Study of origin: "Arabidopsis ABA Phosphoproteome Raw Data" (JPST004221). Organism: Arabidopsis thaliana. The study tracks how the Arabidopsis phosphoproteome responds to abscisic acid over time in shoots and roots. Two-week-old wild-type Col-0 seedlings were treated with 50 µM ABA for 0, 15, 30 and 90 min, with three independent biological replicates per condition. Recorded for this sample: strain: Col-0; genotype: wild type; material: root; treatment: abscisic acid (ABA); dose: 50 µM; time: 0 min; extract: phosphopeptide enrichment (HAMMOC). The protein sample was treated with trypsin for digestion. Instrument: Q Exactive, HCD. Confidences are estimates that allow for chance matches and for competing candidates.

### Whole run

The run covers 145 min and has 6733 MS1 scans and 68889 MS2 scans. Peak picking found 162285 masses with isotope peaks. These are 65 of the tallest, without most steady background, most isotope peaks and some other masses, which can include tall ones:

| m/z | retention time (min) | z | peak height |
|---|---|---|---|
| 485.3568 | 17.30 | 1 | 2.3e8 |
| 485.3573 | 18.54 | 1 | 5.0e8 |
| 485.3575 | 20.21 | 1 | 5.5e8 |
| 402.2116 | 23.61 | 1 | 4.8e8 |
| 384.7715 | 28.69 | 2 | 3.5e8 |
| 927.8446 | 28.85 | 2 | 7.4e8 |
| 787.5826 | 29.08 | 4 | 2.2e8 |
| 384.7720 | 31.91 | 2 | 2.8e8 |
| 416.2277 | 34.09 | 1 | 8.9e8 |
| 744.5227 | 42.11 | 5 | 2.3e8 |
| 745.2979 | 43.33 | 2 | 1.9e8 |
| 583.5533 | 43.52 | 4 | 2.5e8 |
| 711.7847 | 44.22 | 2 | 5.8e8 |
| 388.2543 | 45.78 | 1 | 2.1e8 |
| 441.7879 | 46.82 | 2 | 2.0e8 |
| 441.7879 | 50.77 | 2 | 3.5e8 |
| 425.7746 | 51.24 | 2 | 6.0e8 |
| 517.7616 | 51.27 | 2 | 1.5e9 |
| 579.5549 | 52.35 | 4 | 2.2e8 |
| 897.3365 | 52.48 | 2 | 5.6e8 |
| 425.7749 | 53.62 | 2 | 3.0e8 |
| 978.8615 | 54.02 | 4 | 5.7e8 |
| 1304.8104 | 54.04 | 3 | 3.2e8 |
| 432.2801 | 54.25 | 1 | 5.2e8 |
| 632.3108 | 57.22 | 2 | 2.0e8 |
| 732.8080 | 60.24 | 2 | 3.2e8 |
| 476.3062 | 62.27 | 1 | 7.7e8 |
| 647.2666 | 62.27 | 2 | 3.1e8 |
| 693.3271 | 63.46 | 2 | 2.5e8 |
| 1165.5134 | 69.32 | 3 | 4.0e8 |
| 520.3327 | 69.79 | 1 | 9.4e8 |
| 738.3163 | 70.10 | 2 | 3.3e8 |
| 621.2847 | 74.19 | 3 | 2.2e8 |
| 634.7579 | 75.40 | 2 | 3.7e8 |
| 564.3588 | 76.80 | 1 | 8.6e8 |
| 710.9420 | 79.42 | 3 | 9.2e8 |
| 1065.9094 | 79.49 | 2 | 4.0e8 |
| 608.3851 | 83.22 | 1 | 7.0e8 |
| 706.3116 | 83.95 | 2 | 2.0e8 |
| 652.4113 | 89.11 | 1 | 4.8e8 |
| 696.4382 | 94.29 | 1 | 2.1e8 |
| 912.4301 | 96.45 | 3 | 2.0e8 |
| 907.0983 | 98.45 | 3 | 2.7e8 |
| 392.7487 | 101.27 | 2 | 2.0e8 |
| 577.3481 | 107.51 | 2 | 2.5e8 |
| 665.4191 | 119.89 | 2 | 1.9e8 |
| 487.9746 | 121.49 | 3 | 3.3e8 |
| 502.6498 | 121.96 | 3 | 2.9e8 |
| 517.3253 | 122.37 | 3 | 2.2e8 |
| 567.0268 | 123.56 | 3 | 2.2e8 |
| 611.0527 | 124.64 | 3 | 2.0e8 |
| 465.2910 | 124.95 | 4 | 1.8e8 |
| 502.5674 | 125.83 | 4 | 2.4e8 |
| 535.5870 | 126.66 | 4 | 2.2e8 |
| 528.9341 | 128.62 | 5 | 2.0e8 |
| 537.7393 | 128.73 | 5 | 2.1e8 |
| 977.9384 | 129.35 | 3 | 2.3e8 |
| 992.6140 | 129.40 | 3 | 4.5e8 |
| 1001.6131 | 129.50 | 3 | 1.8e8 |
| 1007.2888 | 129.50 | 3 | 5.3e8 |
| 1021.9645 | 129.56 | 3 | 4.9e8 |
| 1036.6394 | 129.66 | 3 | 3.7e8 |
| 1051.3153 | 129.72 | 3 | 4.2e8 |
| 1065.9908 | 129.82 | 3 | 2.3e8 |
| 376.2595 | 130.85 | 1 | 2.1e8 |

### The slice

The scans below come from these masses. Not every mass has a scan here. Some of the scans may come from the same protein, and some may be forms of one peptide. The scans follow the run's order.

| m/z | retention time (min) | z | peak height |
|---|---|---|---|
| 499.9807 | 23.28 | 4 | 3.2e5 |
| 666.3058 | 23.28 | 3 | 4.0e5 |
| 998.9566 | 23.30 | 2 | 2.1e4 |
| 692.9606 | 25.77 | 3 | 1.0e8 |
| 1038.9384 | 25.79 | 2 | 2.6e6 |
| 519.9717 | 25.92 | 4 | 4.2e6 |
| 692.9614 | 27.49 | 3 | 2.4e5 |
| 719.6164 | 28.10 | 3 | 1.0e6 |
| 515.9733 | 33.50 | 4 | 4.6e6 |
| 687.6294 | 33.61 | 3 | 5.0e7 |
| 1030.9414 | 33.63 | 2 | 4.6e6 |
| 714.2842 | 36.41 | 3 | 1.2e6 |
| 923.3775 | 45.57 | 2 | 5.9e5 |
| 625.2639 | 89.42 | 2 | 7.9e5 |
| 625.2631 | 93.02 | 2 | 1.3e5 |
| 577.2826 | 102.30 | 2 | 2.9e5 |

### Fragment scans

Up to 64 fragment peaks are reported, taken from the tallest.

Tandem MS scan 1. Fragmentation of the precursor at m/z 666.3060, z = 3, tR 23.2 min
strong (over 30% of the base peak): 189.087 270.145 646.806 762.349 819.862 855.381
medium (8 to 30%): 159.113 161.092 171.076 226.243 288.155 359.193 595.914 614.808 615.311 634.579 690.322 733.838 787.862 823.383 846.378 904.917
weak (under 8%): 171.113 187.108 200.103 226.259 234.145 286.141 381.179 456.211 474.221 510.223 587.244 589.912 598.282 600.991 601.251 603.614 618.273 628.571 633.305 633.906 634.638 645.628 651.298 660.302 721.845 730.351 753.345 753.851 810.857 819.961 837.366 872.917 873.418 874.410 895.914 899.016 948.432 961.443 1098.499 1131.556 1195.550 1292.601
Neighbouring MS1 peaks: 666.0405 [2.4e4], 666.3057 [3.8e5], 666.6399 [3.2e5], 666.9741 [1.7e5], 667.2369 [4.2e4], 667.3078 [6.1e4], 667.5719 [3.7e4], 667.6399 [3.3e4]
Possible sequences: {"TSVADGSSPPHSHNIEM(+15.99)SK": 0.99}
Fragment annotation:
ion	m/z
int(SV-CO)	159.113
a2+	161.092
b2-H2O+	171.076
int(VA)	171.113
int(SV)	187.108
b2+	189.087
y2+	234.145
b3-H2O+	270.145
int(VAD)	286.141
b3+	288.155
b4+	359.193
y3+	381.179
b5-H2O+	456.211
b5+	474.221
y4+	510.223
y10++	598.282
y17+++	603.614
y11-CH4SO++	614.808
y11-CH4SO++ isotope	615.311
b7+	618.273
y11++	646.806
precursor-H2O+++	660.302
y12++	690.322
y14-CH4SO++	730.351
y13++	733.838
y14-H2O++	753.345
y14++	762.349
y15-CH4SO++	787.862
y15-H2O++	810.857
y15++	819.862
y16-CH4SO++	823.383
y16-H2O++	846.378
y16++	855.381
y17-CH4SO++	872.917
y17-CH4SO++ isotope	873.418
y7+	874.410
y17-H2O++	895.914
y17++	904.917
y18++	948.432
y8+	961.443
y9+	1098.499
y10-CH4SO+	1131.556
y10+	1195.550
y11+	1292.601

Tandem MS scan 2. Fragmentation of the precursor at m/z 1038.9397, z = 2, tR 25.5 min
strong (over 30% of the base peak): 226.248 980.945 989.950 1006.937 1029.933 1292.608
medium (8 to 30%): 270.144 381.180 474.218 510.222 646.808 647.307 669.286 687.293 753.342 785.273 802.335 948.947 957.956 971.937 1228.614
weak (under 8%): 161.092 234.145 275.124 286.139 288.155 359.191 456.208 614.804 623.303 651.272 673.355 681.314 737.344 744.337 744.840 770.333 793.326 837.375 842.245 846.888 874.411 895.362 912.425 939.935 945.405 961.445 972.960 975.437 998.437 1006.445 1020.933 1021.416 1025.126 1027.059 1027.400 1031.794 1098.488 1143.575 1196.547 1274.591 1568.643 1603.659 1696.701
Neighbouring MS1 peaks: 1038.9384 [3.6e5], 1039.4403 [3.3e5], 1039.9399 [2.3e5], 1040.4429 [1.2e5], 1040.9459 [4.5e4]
Relative to scan 1, the neutral mass is about 79.97 Da heavier. Shared peaks include scan 1's y2+, y3+, y4+, y7+, y8+, y9+, y11+ and y11++. Shifted by that mass, divided by the ion's charge: scan 1's y14++ to 802.335, y16++ to 895.362.
Possible sequences: {"TSVADGSS(+79.97)PPHSHNIEM(+15.99)SK": 0.95}
Fragment annotation:
ion	m/z
a2+	161.092
y2+	234.145
b3-H2O+	270.144
int(VAD)	286.139
b3+	288.155
b4+	359.191
y3+	381.180
b5-H2O+	456.208
b5+	474.218
y4+	510.222
y11-CH4SO++	614.804
y5+	623.303
y11++	646.808
y11++ isotope	647.307
y6-CH4SO+	673.355
y12-H3PO4++	681.314
b8-H3PO4+	687.293
y6+	737.344
y14-H3PO4++	753.342
y14-CH4SO++	770.333
b8+	785.273
y14-H2O++	793.326
y14++	802.335
y7+	874.411
y16++	895.362
y8+	961.445
precursor-H3PO4++	989.950
precursor-CH4SO++	1006.937
precursor-H2O++	1029.933
y9+	1098.488
y11-CH4SO+	1228.614
y11-H2O+	1274.591
y11+	1292.608
y14+	1603.659
b16+	1696.701

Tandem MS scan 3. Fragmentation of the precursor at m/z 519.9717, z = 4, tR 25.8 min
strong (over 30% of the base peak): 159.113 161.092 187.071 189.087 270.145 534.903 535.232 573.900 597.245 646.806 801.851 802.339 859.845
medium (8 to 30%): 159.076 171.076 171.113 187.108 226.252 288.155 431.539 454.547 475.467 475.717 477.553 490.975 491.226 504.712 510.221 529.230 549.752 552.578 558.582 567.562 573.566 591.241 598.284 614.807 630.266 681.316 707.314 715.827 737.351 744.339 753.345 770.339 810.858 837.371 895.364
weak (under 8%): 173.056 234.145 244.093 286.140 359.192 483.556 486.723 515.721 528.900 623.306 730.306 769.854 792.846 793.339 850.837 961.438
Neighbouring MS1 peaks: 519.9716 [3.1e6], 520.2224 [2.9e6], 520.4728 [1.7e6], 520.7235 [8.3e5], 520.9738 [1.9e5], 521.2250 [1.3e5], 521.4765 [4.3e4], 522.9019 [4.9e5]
The same neutral mass as scan 2, in a different charge state and at about the same time. The peaks in common include that scan's y2+, y4+, y5+, y6+, y8+, y11++, y14++ and y16++.
Possible sequences: {"TSVADGSS(+79.97)PPHSHNIEM(+15.99)SK": 0.99}
Fragment annotation:
ion	m/z
int(AD-CO)	159.076
int(SV-CO)	159.113
a2+	161.092
b2-H2O+	171.076
int(VA)	171.113
int(DG)	173.056
int(AD)	187.071
int(SV)	187.108
b2+	189.087
y2+	234.145
int(ADG)	244.093
b3-H2O+	270.145
int(VAD)	286.140
b3+	288.155
b4+	359.192
y11+++	431.539
y4+	510.221
y9++	549.752
y15+++	573.566
y15+++ isotope	573.900
y16+++	597.245
y10++	598.284
y11-CH4SO++	614.807
y5+	623.306
y17+++	630.266
y11++	646.806
y12-H3PO4++	681.316
y12++	730.306
y6+	737.351
y14-H3PO4++	753.345
y14++	802.339
y15-H3PO4++	810.858
y15-H2O++	850.837
y15++	859.845
y16++	895.364
y8+	961.438

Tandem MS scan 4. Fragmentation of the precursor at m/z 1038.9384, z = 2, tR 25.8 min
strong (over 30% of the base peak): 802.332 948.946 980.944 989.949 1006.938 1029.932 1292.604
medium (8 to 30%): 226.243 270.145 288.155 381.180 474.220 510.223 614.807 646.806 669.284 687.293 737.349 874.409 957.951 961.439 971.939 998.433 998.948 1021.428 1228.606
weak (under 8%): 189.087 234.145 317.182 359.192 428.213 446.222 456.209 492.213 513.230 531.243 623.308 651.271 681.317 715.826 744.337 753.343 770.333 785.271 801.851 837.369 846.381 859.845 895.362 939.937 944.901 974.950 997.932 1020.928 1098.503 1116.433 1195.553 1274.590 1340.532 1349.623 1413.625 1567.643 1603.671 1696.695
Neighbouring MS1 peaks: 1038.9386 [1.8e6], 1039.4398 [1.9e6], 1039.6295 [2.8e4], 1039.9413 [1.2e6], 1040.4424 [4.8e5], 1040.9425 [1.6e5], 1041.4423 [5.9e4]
The same precursor as scan 2 and at about the same time. Shared peaks include that scan's y7+, y8+, y9+, y11+, y11++, y14+, y14++ and y16++.
Possible sequences: {"TSVADGSS(+79.97)PPHSHNIEM(+15.99)SK": 0.98}
Fragment annotation:
ion	m/z
b2+	189.087
y2+	234.145
b3-H2O+	270.145
b3+	288.155
y3-CH4SO+	317.182
b4+	359.192
y3+	381.180
a5+	446.222
b5-H2O+	456.209
b5+	474.220
y4-H2O+	492.213
y4+	510.223
b6-H2O+	513.230
b6+	531.243
y11-CH4SO++	614.807
y5+	623.308
y11++	646.806
y12-H3PO4++	681.317
b8-H3PO4+	687.293
y6+	737.349
y14-H3PO4++	753.343
y14-CH4SO++	770.333
b8+	785.271
y14++	802.332
y16-H3PO4++	846.381
y15++	859.845
y7+	874.409
y16++	895.362
y17++	944.901
y8+	961.439
precursor-H3PO4++	989.949
precursor-CH4SO++	1006.938
precursor-H2O++	1029.932
y9+	1098.503
b11+	1116.433
y10+	1195.553
y11-CH4SO+	1228.606
y11-H2O+	1274.590
y11+	1292.604
b13+	1340.532
b15+	1567.643
y14+	1603.671
b16+	1696.695

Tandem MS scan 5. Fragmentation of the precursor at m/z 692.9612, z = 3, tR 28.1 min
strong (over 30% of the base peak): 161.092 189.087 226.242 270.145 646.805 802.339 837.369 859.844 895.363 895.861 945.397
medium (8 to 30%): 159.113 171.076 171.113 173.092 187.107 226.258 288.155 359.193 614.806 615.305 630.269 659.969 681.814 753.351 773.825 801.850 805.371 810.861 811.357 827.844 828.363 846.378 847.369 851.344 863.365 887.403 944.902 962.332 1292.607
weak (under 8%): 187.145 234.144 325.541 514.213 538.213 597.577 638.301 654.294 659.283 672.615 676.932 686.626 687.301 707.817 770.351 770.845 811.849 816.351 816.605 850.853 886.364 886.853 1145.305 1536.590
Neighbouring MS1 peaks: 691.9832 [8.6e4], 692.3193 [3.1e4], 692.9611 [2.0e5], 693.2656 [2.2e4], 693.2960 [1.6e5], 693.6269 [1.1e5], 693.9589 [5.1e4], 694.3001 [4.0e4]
The same neutral mass as scan 4, at another charge, but 2 min later. Shared peaks include that scan's b4+, y2+, y11+, y11++, y14++, y15++, y16++ and y17++.
Possible sequences: {"TSVADGSS(+79.97)PPHSHNIEM(+15.99)SK": 0.70, "TSVADGS(+79.97)SPPHSHNIEM(+15.99)SK": 0.20}
The fragments leave the site open.
Fragment annotation for the leading candidate:
ion	m/z
int(SV-CO)	159.113
a2+	161.092
b2-H2O+	171.076
int(VA)	171.113
int(SV)	187.107
b2+	189.087
y2+	234.144
b3-H2O+	270.145
b3+	288.155
b4+	359.193
y11-CH4SO++	614.806
y11-CH4SO++ isotope	615.305
y17+++	630.269
y11++	646.805
y18+++	659.283
y13++	773.825
y14++	802.339
y15-H3PO4++	810.861
y15-H3PO4++ isotope	811.357
y15-CH4SO++	827.844
y16-H3PO4++	846.378
y15++	859.844
y16-CH4SO++	863.365
y16-H2O++	886.364
y16-NH3++	886.853
y16++	895.363
y16++ isotope	895.861
y17++	944.902
y11+	1292.607

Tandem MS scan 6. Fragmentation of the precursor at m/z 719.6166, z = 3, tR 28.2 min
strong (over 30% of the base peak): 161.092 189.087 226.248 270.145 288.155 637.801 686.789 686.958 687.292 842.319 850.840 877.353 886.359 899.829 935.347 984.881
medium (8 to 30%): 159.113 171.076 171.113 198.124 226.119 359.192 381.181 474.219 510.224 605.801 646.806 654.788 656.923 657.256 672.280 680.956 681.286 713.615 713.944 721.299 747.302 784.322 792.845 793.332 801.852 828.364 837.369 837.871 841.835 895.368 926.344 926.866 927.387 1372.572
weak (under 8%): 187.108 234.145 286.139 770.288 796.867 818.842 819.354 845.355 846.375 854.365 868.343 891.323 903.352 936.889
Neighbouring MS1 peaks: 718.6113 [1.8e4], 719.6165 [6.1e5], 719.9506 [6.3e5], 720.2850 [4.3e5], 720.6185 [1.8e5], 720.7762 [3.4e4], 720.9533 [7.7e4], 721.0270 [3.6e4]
Compared with scan 2, this peptide measures about 79.96 Da heavier. The peaks in common include that scan's b3+, b4+, b5+, y2+, y3+ and y4+. Shifted by that mass, divided by the ion's charge: that scan's y11+ to 1372.572, y11++ to 686.789, y14++ to 842.319, y16++ to 935.347.
Possible sequences: {"TSVADGSS(+79.97)PPHS(+79.97)HNIEM(+15.99)SK": 0.99}
Fragment annotation:
ion	m/z
int(SV-CO)	159.113
a2+	161.092
b2-H2O+	171.076
int(VA)	171.113
int(SV)	187.108
b2+	189.087
y2+	234.145
b3-H2O+	270.145
int(VAD)	286.139
b3+	288.155
b4+	359.192
y3+	381.181
b5+	474.219
y4+	510.224
y11-H3PO4++	637.801
y11-CH4SO++	654.788
y17+++	656.923
y17+++ isotope	657.256
y11++	686.789
precursor-H3PO4+++	686.958
b8-H3PO4+	687.292
precursor-H2O+++	713.615
precursor-NH3+++	713.944
y12-H3PO4++	721.299
y12++	770.288
y14-H3PO4++	793.332
y14++	842.319
y15-H3PO4++	850.840
y16-H3PO4++	886.359
y15-NH3++	891.323
y15++	899.829
y16-CH4SO++	903.352
y16-H2O++	926.344
y16++	935.347
y17++	984.881
y11+	1372.572

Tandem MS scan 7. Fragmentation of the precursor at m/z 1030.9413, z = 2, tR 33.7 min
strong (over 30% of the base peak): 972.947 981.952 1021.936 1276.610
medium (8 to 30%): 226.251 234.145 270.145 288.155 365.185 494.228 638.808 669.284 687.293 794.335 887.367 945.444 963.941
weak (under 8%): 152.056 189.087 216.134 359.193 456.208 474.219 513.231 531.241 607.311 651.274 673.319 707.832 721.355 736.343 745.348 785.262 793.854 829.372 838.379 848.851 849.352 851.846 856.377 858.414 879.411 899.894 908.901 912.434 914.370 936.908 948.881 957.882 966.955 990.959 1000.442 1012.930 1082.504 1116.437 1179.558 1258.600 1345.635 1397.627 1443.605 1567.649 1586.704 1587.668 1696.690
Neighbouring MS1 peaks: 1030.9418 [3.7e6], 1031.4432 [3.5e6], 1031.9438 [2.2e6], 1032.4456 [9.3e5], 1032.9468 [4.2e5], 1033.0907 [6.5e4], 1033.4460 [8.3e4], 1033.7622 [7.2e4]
Against scan 3, this peptide measures about 15.99 Da lighter. Shared peaks include that scan's b2+, b3+, b4+ and y2+. Moved by the same mass, divided by the ion's charge: that scan's y4+ to 494.228, y5+ to 607.311, y6+ to 721.355, y8+ to 945.444, y11++ to 638.808.
Possible sequences: {"TSVADGSS(+79.97)PPHSHNIEMSK": 0.99}
Fragment annotation:
ion	m/z
b2+	189.087
y2-H2O+	216.134
y2+	234.145
b3-H2O+	270.145
b3+	288.155
b4+	359.193
y3+	365.185
b5-H2O+	456.208
b5+	474.219
y4+	494.228
b6-H2O+	513.231
b6+	531.241
y5+	607.311
y11++	638.808
y12-H3PO4++	673.319
b8-H3PO4+	687.293
y6+	721.355
y14-H3PO4++	745.348
y14++	794.335
y16-H3PO4++	838.379
b16++	848.851
b16++ isotope	849.352
y15++	851.846
y7+	858.414
y16++	887.367
b18-H3PO4++	908.901
b17++	914.370
y17++	936.908
y8+	945.444
b18-H2O++	948.881
b18++	957.882
precursor-H3PO4++	981.952
precursor-H2O++	1021.936
y9+	1082.504
b11+	1116.437
y10+	1179.558
y11-H2O+	1258.600
y11+	1276.610
y12-H3PO4+	1345.635
y12+	1443.605
b15+	1567.649
y14+	1587.668
b16+	1696.690

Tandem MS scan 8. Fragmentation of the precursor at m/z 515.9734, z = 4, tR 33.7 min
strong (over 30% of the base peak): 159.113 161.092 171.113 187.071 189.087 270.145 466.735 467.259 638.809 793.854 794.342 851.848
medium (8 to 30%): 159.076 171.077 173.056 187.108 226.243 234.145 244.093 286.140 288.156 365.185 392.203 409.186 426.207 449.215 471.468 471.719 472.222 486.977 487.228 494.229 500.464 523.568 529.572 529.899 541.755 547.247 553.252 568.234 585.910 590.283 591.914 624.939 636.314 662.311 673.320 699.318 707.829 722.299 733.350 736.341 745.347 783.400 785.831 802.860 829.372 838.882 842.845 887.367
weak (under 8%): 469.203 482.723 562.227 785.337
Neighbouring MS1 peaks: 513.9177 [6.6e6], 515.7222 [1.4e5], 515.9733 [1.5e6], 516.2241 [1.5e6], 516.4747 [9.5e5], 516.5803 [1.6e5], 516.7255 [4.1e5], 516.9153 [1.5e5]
Same neutral mass as scan 7, at another charge and at about the same time. The peaks in common include scan 7's b3+, y2+, y3+, y4+, y11++, y14++, y15++ and y16++.
Possible sequences: {"TSVADGSS(+79.97)PPHSHNIEMSK": 0.98}
Fragment annotation:
ion	m/z
int(AD-CO)	159.076
int(SV-CO)	159.113
a2+	161.092
b2-H2O+	171.077
int(VA)	171.113
int(DG)	173.056
int(AD)	187.071
int(SV)	187.108
b2+	189.087
y2+	234.145
int(ADG)	244.093
b3-H2O+	270.145
int(VAD)	286.140
b3+	288.156
y3+	365.185
y11+++	426.207
y4+	494.229
y9++	541.755
b12-H3PO4++	553.252
y15+++	568.234
y10++	590.283
y16+++	591.914
y17+++	624.939
y11++	638.809
y12-H3PO4++	673.320
y14-H3PO4++	745.347
y14-H2O++	785.337
y14-H2O++ isotope	785.831
y14++	794.342
y15-H3PO4++	802.860
y15-H2O++	842.845
y15++	851.848
y16++	887.367

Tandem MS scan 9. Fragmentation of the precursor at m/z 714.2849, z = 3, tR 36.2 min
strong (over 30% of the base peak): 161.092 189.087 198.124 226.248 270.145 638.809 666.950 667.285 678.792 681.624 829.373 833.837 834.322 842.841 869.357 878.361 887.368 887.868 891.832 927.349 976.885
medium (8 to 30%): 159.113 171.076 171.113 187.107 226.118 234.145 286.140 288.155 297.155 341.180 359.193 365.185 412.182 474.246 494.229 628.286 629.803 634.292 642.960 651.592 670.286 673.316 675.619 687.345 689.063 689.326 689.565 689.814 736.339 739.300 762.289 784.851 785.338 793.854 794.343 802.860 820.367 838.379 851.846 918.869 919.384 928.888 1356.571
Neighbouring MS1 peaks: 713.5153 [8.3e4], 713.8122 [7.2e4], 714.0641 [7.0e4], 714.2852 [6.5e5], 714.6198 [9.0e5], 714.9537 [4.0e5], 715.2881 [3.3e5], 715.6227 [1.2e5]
Compared with scan 7, the neutral mass is about 79.96 Da heavier. The peaks in common include that scan's b2+, b3+, b4+, y2+, y3+ and y4+. Shifted by that mass, divided by the ion's charge: scan 7's y11+ to 1356.571, y11++ to 678.792, y14++ to 834.322, y15++ to 891.832, y16++ to 927.349.
Possible sequences: {"TSVADGSS(+79.97)PPHS(+79.97)HNIEMSK": 0.70, "TSVADGS(+79.97)SPPHS(+79.97)HNIEMSK": 0.20, "TSVADGS(+79.97)S(+79.97)PPHSHNIEMSK": 0.05}
The fragments leave the site open.
Fragment annotation for the leading candidate:
ion	m/z
int(SV-CO)	159.113
a2+	161.092
b2-H2O+	171.076
int(VA)	171.113
int(SV)	187.107
b2+	189.087
y2+	234.145
b3-H2O+	270.145
int(VAD)	286.140
b3+	288.155
b4-H2O+	341.180
b4+	359.193
y3+	365.185
y4+	494.229
y11-H3PO4++	629.803
y17+++	651.592
y11-NH3++	670.286
y11++	678.792
precursor-H3PO4+++	681.624
y12++	762.289
y14++	834.322
y15-H3PO4++	842.841
y16-H3PO4++	878.361
y15++	891.832
y16++	927.349
y17++	976.885
y11+	1356.571

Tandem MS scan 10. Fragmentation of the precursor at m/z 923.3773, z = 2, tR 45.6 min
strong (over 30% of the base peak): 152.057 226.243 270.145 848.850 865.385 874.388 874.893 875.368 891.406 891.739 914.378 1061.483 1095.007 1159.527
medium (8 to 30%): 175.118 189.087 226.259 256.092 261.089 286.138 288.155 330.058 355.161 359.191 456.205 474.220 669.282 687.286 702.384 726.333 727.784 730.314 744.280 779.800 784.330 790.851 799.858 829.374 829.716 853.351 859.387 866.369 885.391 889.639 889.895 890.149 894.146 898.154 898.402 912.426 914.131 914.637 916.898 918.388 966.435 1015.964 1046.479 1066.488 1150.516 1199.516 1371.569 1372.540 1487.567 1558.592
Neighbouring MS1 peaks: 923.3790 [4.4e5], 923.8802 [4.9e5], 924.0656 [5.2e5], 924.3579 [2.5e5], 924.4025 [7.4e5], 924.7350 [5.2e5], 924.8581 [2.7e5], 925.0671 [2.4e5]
Against scan 8, this peptide measures about 215.12 Da lighter. The peaks in common include that scan's b2+ and b3+. Moved by the same mass, divided by the ion's charge: that scan's y15++ to 744.280 (y13++ here), y16++ to 779.800 (y14++ here).
Possible sequences: {"TSVADGSS(+79.97)PPHSHNIEM": 0.90, "TSVADGS(+79.97)SPPHSHNIEM": 0.05}
The fragments leave the site open.
Fragment annotation for the leading candidate:
ion	m/z
b2+	189.087
y2-H2O+	261.089
b3-H2O+	270.145
int(VAD)	286.138
b3+	288.155
b4+	359.191
b5-H2O+	456.205
b5+	474.220
b8-H3PO4+	687.286
b14++	727.784
y6+	730.314
y13++	744.280
y14++	779.800
b15++	784.330
b16-H3PO4++	799.858
b16++	848.850
precursor-H3PO4++	874.388
precursor-H3PO4++ isotope	874.893
precursor-H2O++	914.378
y9+	1061.483
y12+	1372.540
y13+	1487.567
y14+	1558.592

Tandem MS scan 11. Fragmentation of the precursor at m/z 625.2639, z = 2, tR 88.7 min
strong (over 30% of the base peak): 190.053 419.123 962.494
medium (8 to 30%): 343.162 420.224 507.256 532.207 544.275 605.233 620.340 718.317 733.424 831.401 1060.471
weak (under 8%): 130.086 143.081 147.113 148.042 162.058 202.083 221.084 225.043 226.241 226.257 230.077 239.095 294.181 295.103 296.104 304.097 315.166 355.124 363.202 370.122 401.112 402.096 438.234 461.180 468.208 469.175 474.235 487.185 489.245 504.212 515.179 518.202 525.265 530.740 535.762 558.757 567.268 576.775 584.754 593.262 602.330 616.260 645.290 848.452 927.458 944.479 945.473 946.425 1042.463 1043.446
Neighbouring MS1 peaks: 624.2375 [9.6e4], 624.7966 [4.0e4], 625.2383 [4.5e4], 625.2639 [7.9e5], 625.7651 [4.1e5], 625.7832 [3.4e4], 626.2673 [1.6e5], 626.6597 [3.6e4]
Possible sequences: {"(+42.01)-M(+15.99)NDLLSGS(+79.97)FK": 0.98}
Fragment annotation:
ion	m/z
y1-NH3+	130.086
y1+	147.113
a1+	162.058
b1+	190.053
int(ND-CO)	202.083
int(ND)	230.077
y2+	294.181
b2+	304.097
int(NDL)	343.162
b3-CH4SO+	355.124
y3-H3PO4+	363.202
b3-H2O+	401.112
b3-NH3+	402.096
b3+	419.123
y4-H3PO4+	420.224
y3+	461.180
b4-CH4SO+	468.208
a4+	504.212
y5-H3PO4+	507.256
b4-NH3+	515.179
y4+	518.202
y9++	530.740
b4+	532.207
precursor-CH4SO++	593.262
y5+	605.233
precursor-H2O++	616.260
y6-H3PO4+	620.340
b5+	645.290
y6+	718.317
y7-H3PO4+	733.424
y7+	831.401
y8-H3PO4+	848.452
y8+	946.425
y9-H3PO4+	962.494
y9-H2O+	1042.463
y9-NH3+	1043.446
y9+	1060.471

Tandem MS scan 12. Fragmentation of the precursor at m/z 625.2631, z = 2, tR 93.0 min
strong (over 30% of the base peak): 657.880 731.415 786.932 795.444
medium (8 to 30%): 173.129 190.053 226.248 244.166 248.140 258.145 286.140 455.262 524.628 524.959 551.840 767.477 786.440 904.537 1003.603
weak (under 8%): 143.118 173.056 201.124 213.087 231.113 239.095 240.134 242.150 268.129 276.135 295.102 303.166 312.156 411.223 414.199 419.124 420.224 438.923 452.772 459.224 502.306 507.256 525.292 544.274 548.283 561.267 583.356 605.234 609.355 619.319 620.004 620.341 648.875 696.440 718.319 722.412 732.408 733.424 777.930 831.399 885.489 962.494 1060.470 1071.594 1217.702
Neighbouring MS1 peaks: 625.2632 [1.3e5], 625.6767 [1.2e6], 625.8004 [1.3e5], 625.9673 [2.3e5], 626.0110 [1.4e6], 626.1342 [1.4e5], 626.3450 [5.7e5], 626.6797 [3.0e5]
The same precursor as scan 11, but 4 min later. The peaks in common include scan 11's b1+, b3+, y5+, y6+, y7+ and y9+.
Possible sequences: {"(+42.01)-M(+15.99)NDLLSGS(+79.97)FK": 0.75, "(+42.01)-M(+15.99)NDLLS(+79.97)GSFK": 0.10}
The fragments leave the site open.
Fragment annotation for the leading candidate:
ion	m/z
b1+	190.053
b3+	419.124
y4-H3PO4+	420.224
y5-H3PO4+	507.256
y5+	605.234
y6-H3PO4+	620.341
y6+	718.319
y7-H3PO4+	733.424
y7+	831.399
y9-H3PO4+	962.494
y9+	1060.470
Probable second peptide in the scan: DGIQFPDVVHALKPNPK/3 at m/z 625.68, with b2+ 173.056, y2+ 244.166, b3+ 286.140, b4+ 414.199, y4+ 455.262, b5+ 561.267, y5+ 583.356, y6+ 696.440, y7+ 767.477, y8+ 904.537, y9+ 1003.603, y11+ 1217.702

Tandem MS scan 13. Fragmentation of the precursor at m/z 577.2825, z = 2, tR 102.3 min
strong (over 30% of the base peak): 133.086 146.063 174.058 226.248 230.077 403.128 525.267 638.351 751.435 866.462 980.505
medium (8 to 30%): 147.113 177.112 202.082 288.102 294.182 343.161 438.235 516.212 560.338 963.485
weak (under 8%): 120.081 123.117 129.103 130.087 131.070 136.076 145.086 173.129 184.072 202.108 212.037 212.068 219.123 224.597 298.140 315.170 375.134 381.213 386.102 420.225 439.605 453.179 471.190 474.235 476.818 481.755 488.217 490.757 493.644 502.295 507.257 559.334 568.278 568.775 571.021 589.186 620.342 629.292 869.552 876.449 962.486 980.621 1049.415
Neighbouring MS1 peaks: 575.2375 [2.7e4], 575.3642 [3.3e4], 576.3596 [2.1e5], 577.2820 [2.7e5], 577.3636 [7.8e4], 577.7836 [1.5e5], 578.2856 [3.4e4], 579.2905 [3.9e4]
Possible sequences: {"(+42.01)-MNDLLSGSFK": 0.99}
Fragment annotation:
ion	m/z
imm(F)	120.081
y1-H2O+	129.103
y1-NH3+	130.087
a1+	146.063
y1+	147.113
b1+	174.058
int(ND-CO)	202.082
int(ND)	230.077
b2+	288.102
y2+	294.182
int(NDL)	343.161
a3+	375.134
y3+	381.213
b3-NH3+	386.102
b3+	403.128
y4-H2O+	420.225
y4+	438.235
y9-H2O++	481.755
a4+	488.217
y9++	490.757
y5-H2O+	507.257
b4+	516.212
y5+	525.267
precursor-H2O++	568.278
precursor-H2O++ isotope	568.775
y6-H2O+	620.342
b5+	629.292
y6+	638.351
y7+	751.435
y8+	866.462
y9-H2O+	962.486
y9-NH3+	963.485
y9+	980.505

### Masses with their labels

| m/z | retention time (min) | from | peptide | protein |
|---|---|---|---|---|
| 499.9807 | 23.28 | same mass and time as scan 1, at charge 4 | TSVADGSSPPHSHNIEM(+15.99)SK | SYP122 |
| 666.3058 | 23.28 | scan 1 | TSVADGSSPPHSHNIEM(+15.99)SK | SYP122 |
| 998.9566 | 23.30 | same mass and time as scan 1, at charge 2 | TSVADGSSPPHSHNIEM(+15.99)SK | SYP122 |
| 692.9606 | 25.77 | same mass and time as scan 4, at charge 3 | TSVADGSS(+79.97)PPHSHNIEM(+15.99)SK | SYP122 |
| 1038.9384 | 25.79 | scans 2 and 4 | TSVADGSS(+79.97)PPHSHNIEM(+15.99)SK | SYP122 |
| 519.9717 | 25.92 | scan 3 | TSVADGSS(+79.97)PPHSHNIEM(+15.99)SK | SYP122 |
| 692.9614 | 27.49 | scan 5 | TSVADGSS(+79.97)PPHSHNIEM(+15.99)SK (site uncertain) | SYP122 |
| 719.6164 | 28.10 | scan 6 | TSVADGSS(+79.97)PPHS(+79.97)HNIEM(+15.99)SK | SYP122 |
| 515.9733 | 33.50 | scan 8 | TSVADGSS(+79.97)PPHSHNIEMSK | SYP122 |
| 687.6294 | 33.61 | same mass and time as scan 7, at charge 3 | TSVADGSS(+79.97)PPHSHNIEMSK | SYP122 |
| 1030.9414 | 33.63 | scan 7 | TSVADGSS(+79.97)PPHSHNIEMSK | SYP122 |
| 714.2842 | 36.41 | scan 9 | TSVADGSS(+79.97)PPHS(+79.97)HNIEMSK (site uncertain) | SYP122 |
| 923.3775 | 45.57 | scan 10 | TSVADGSS(+79.97)PPHSHNIEM (site uncertain) | SYP122 |
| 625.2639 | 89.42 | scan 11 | (+42.01)-M(+15.99)NDLLSGS(+79.97)FK | SYP122 |
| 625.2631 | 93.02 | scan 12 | (+42.01)-M(+15.99)NDLLSGS(+79.97)FK (site uncertain) | SYP122 |
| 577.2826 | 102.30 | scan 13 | (+42.01)-MNDLLSGSFK | SYP122 |

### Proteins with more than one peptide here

- Scans 1, 2, 3, 4, 5, 6, 7, 8, 9, 10, 11, 12 and 13: 3 peptides of Syntaxin-122 (SYP122, Q9SVC2). These scans cover residues 1-29 of its 341 residues.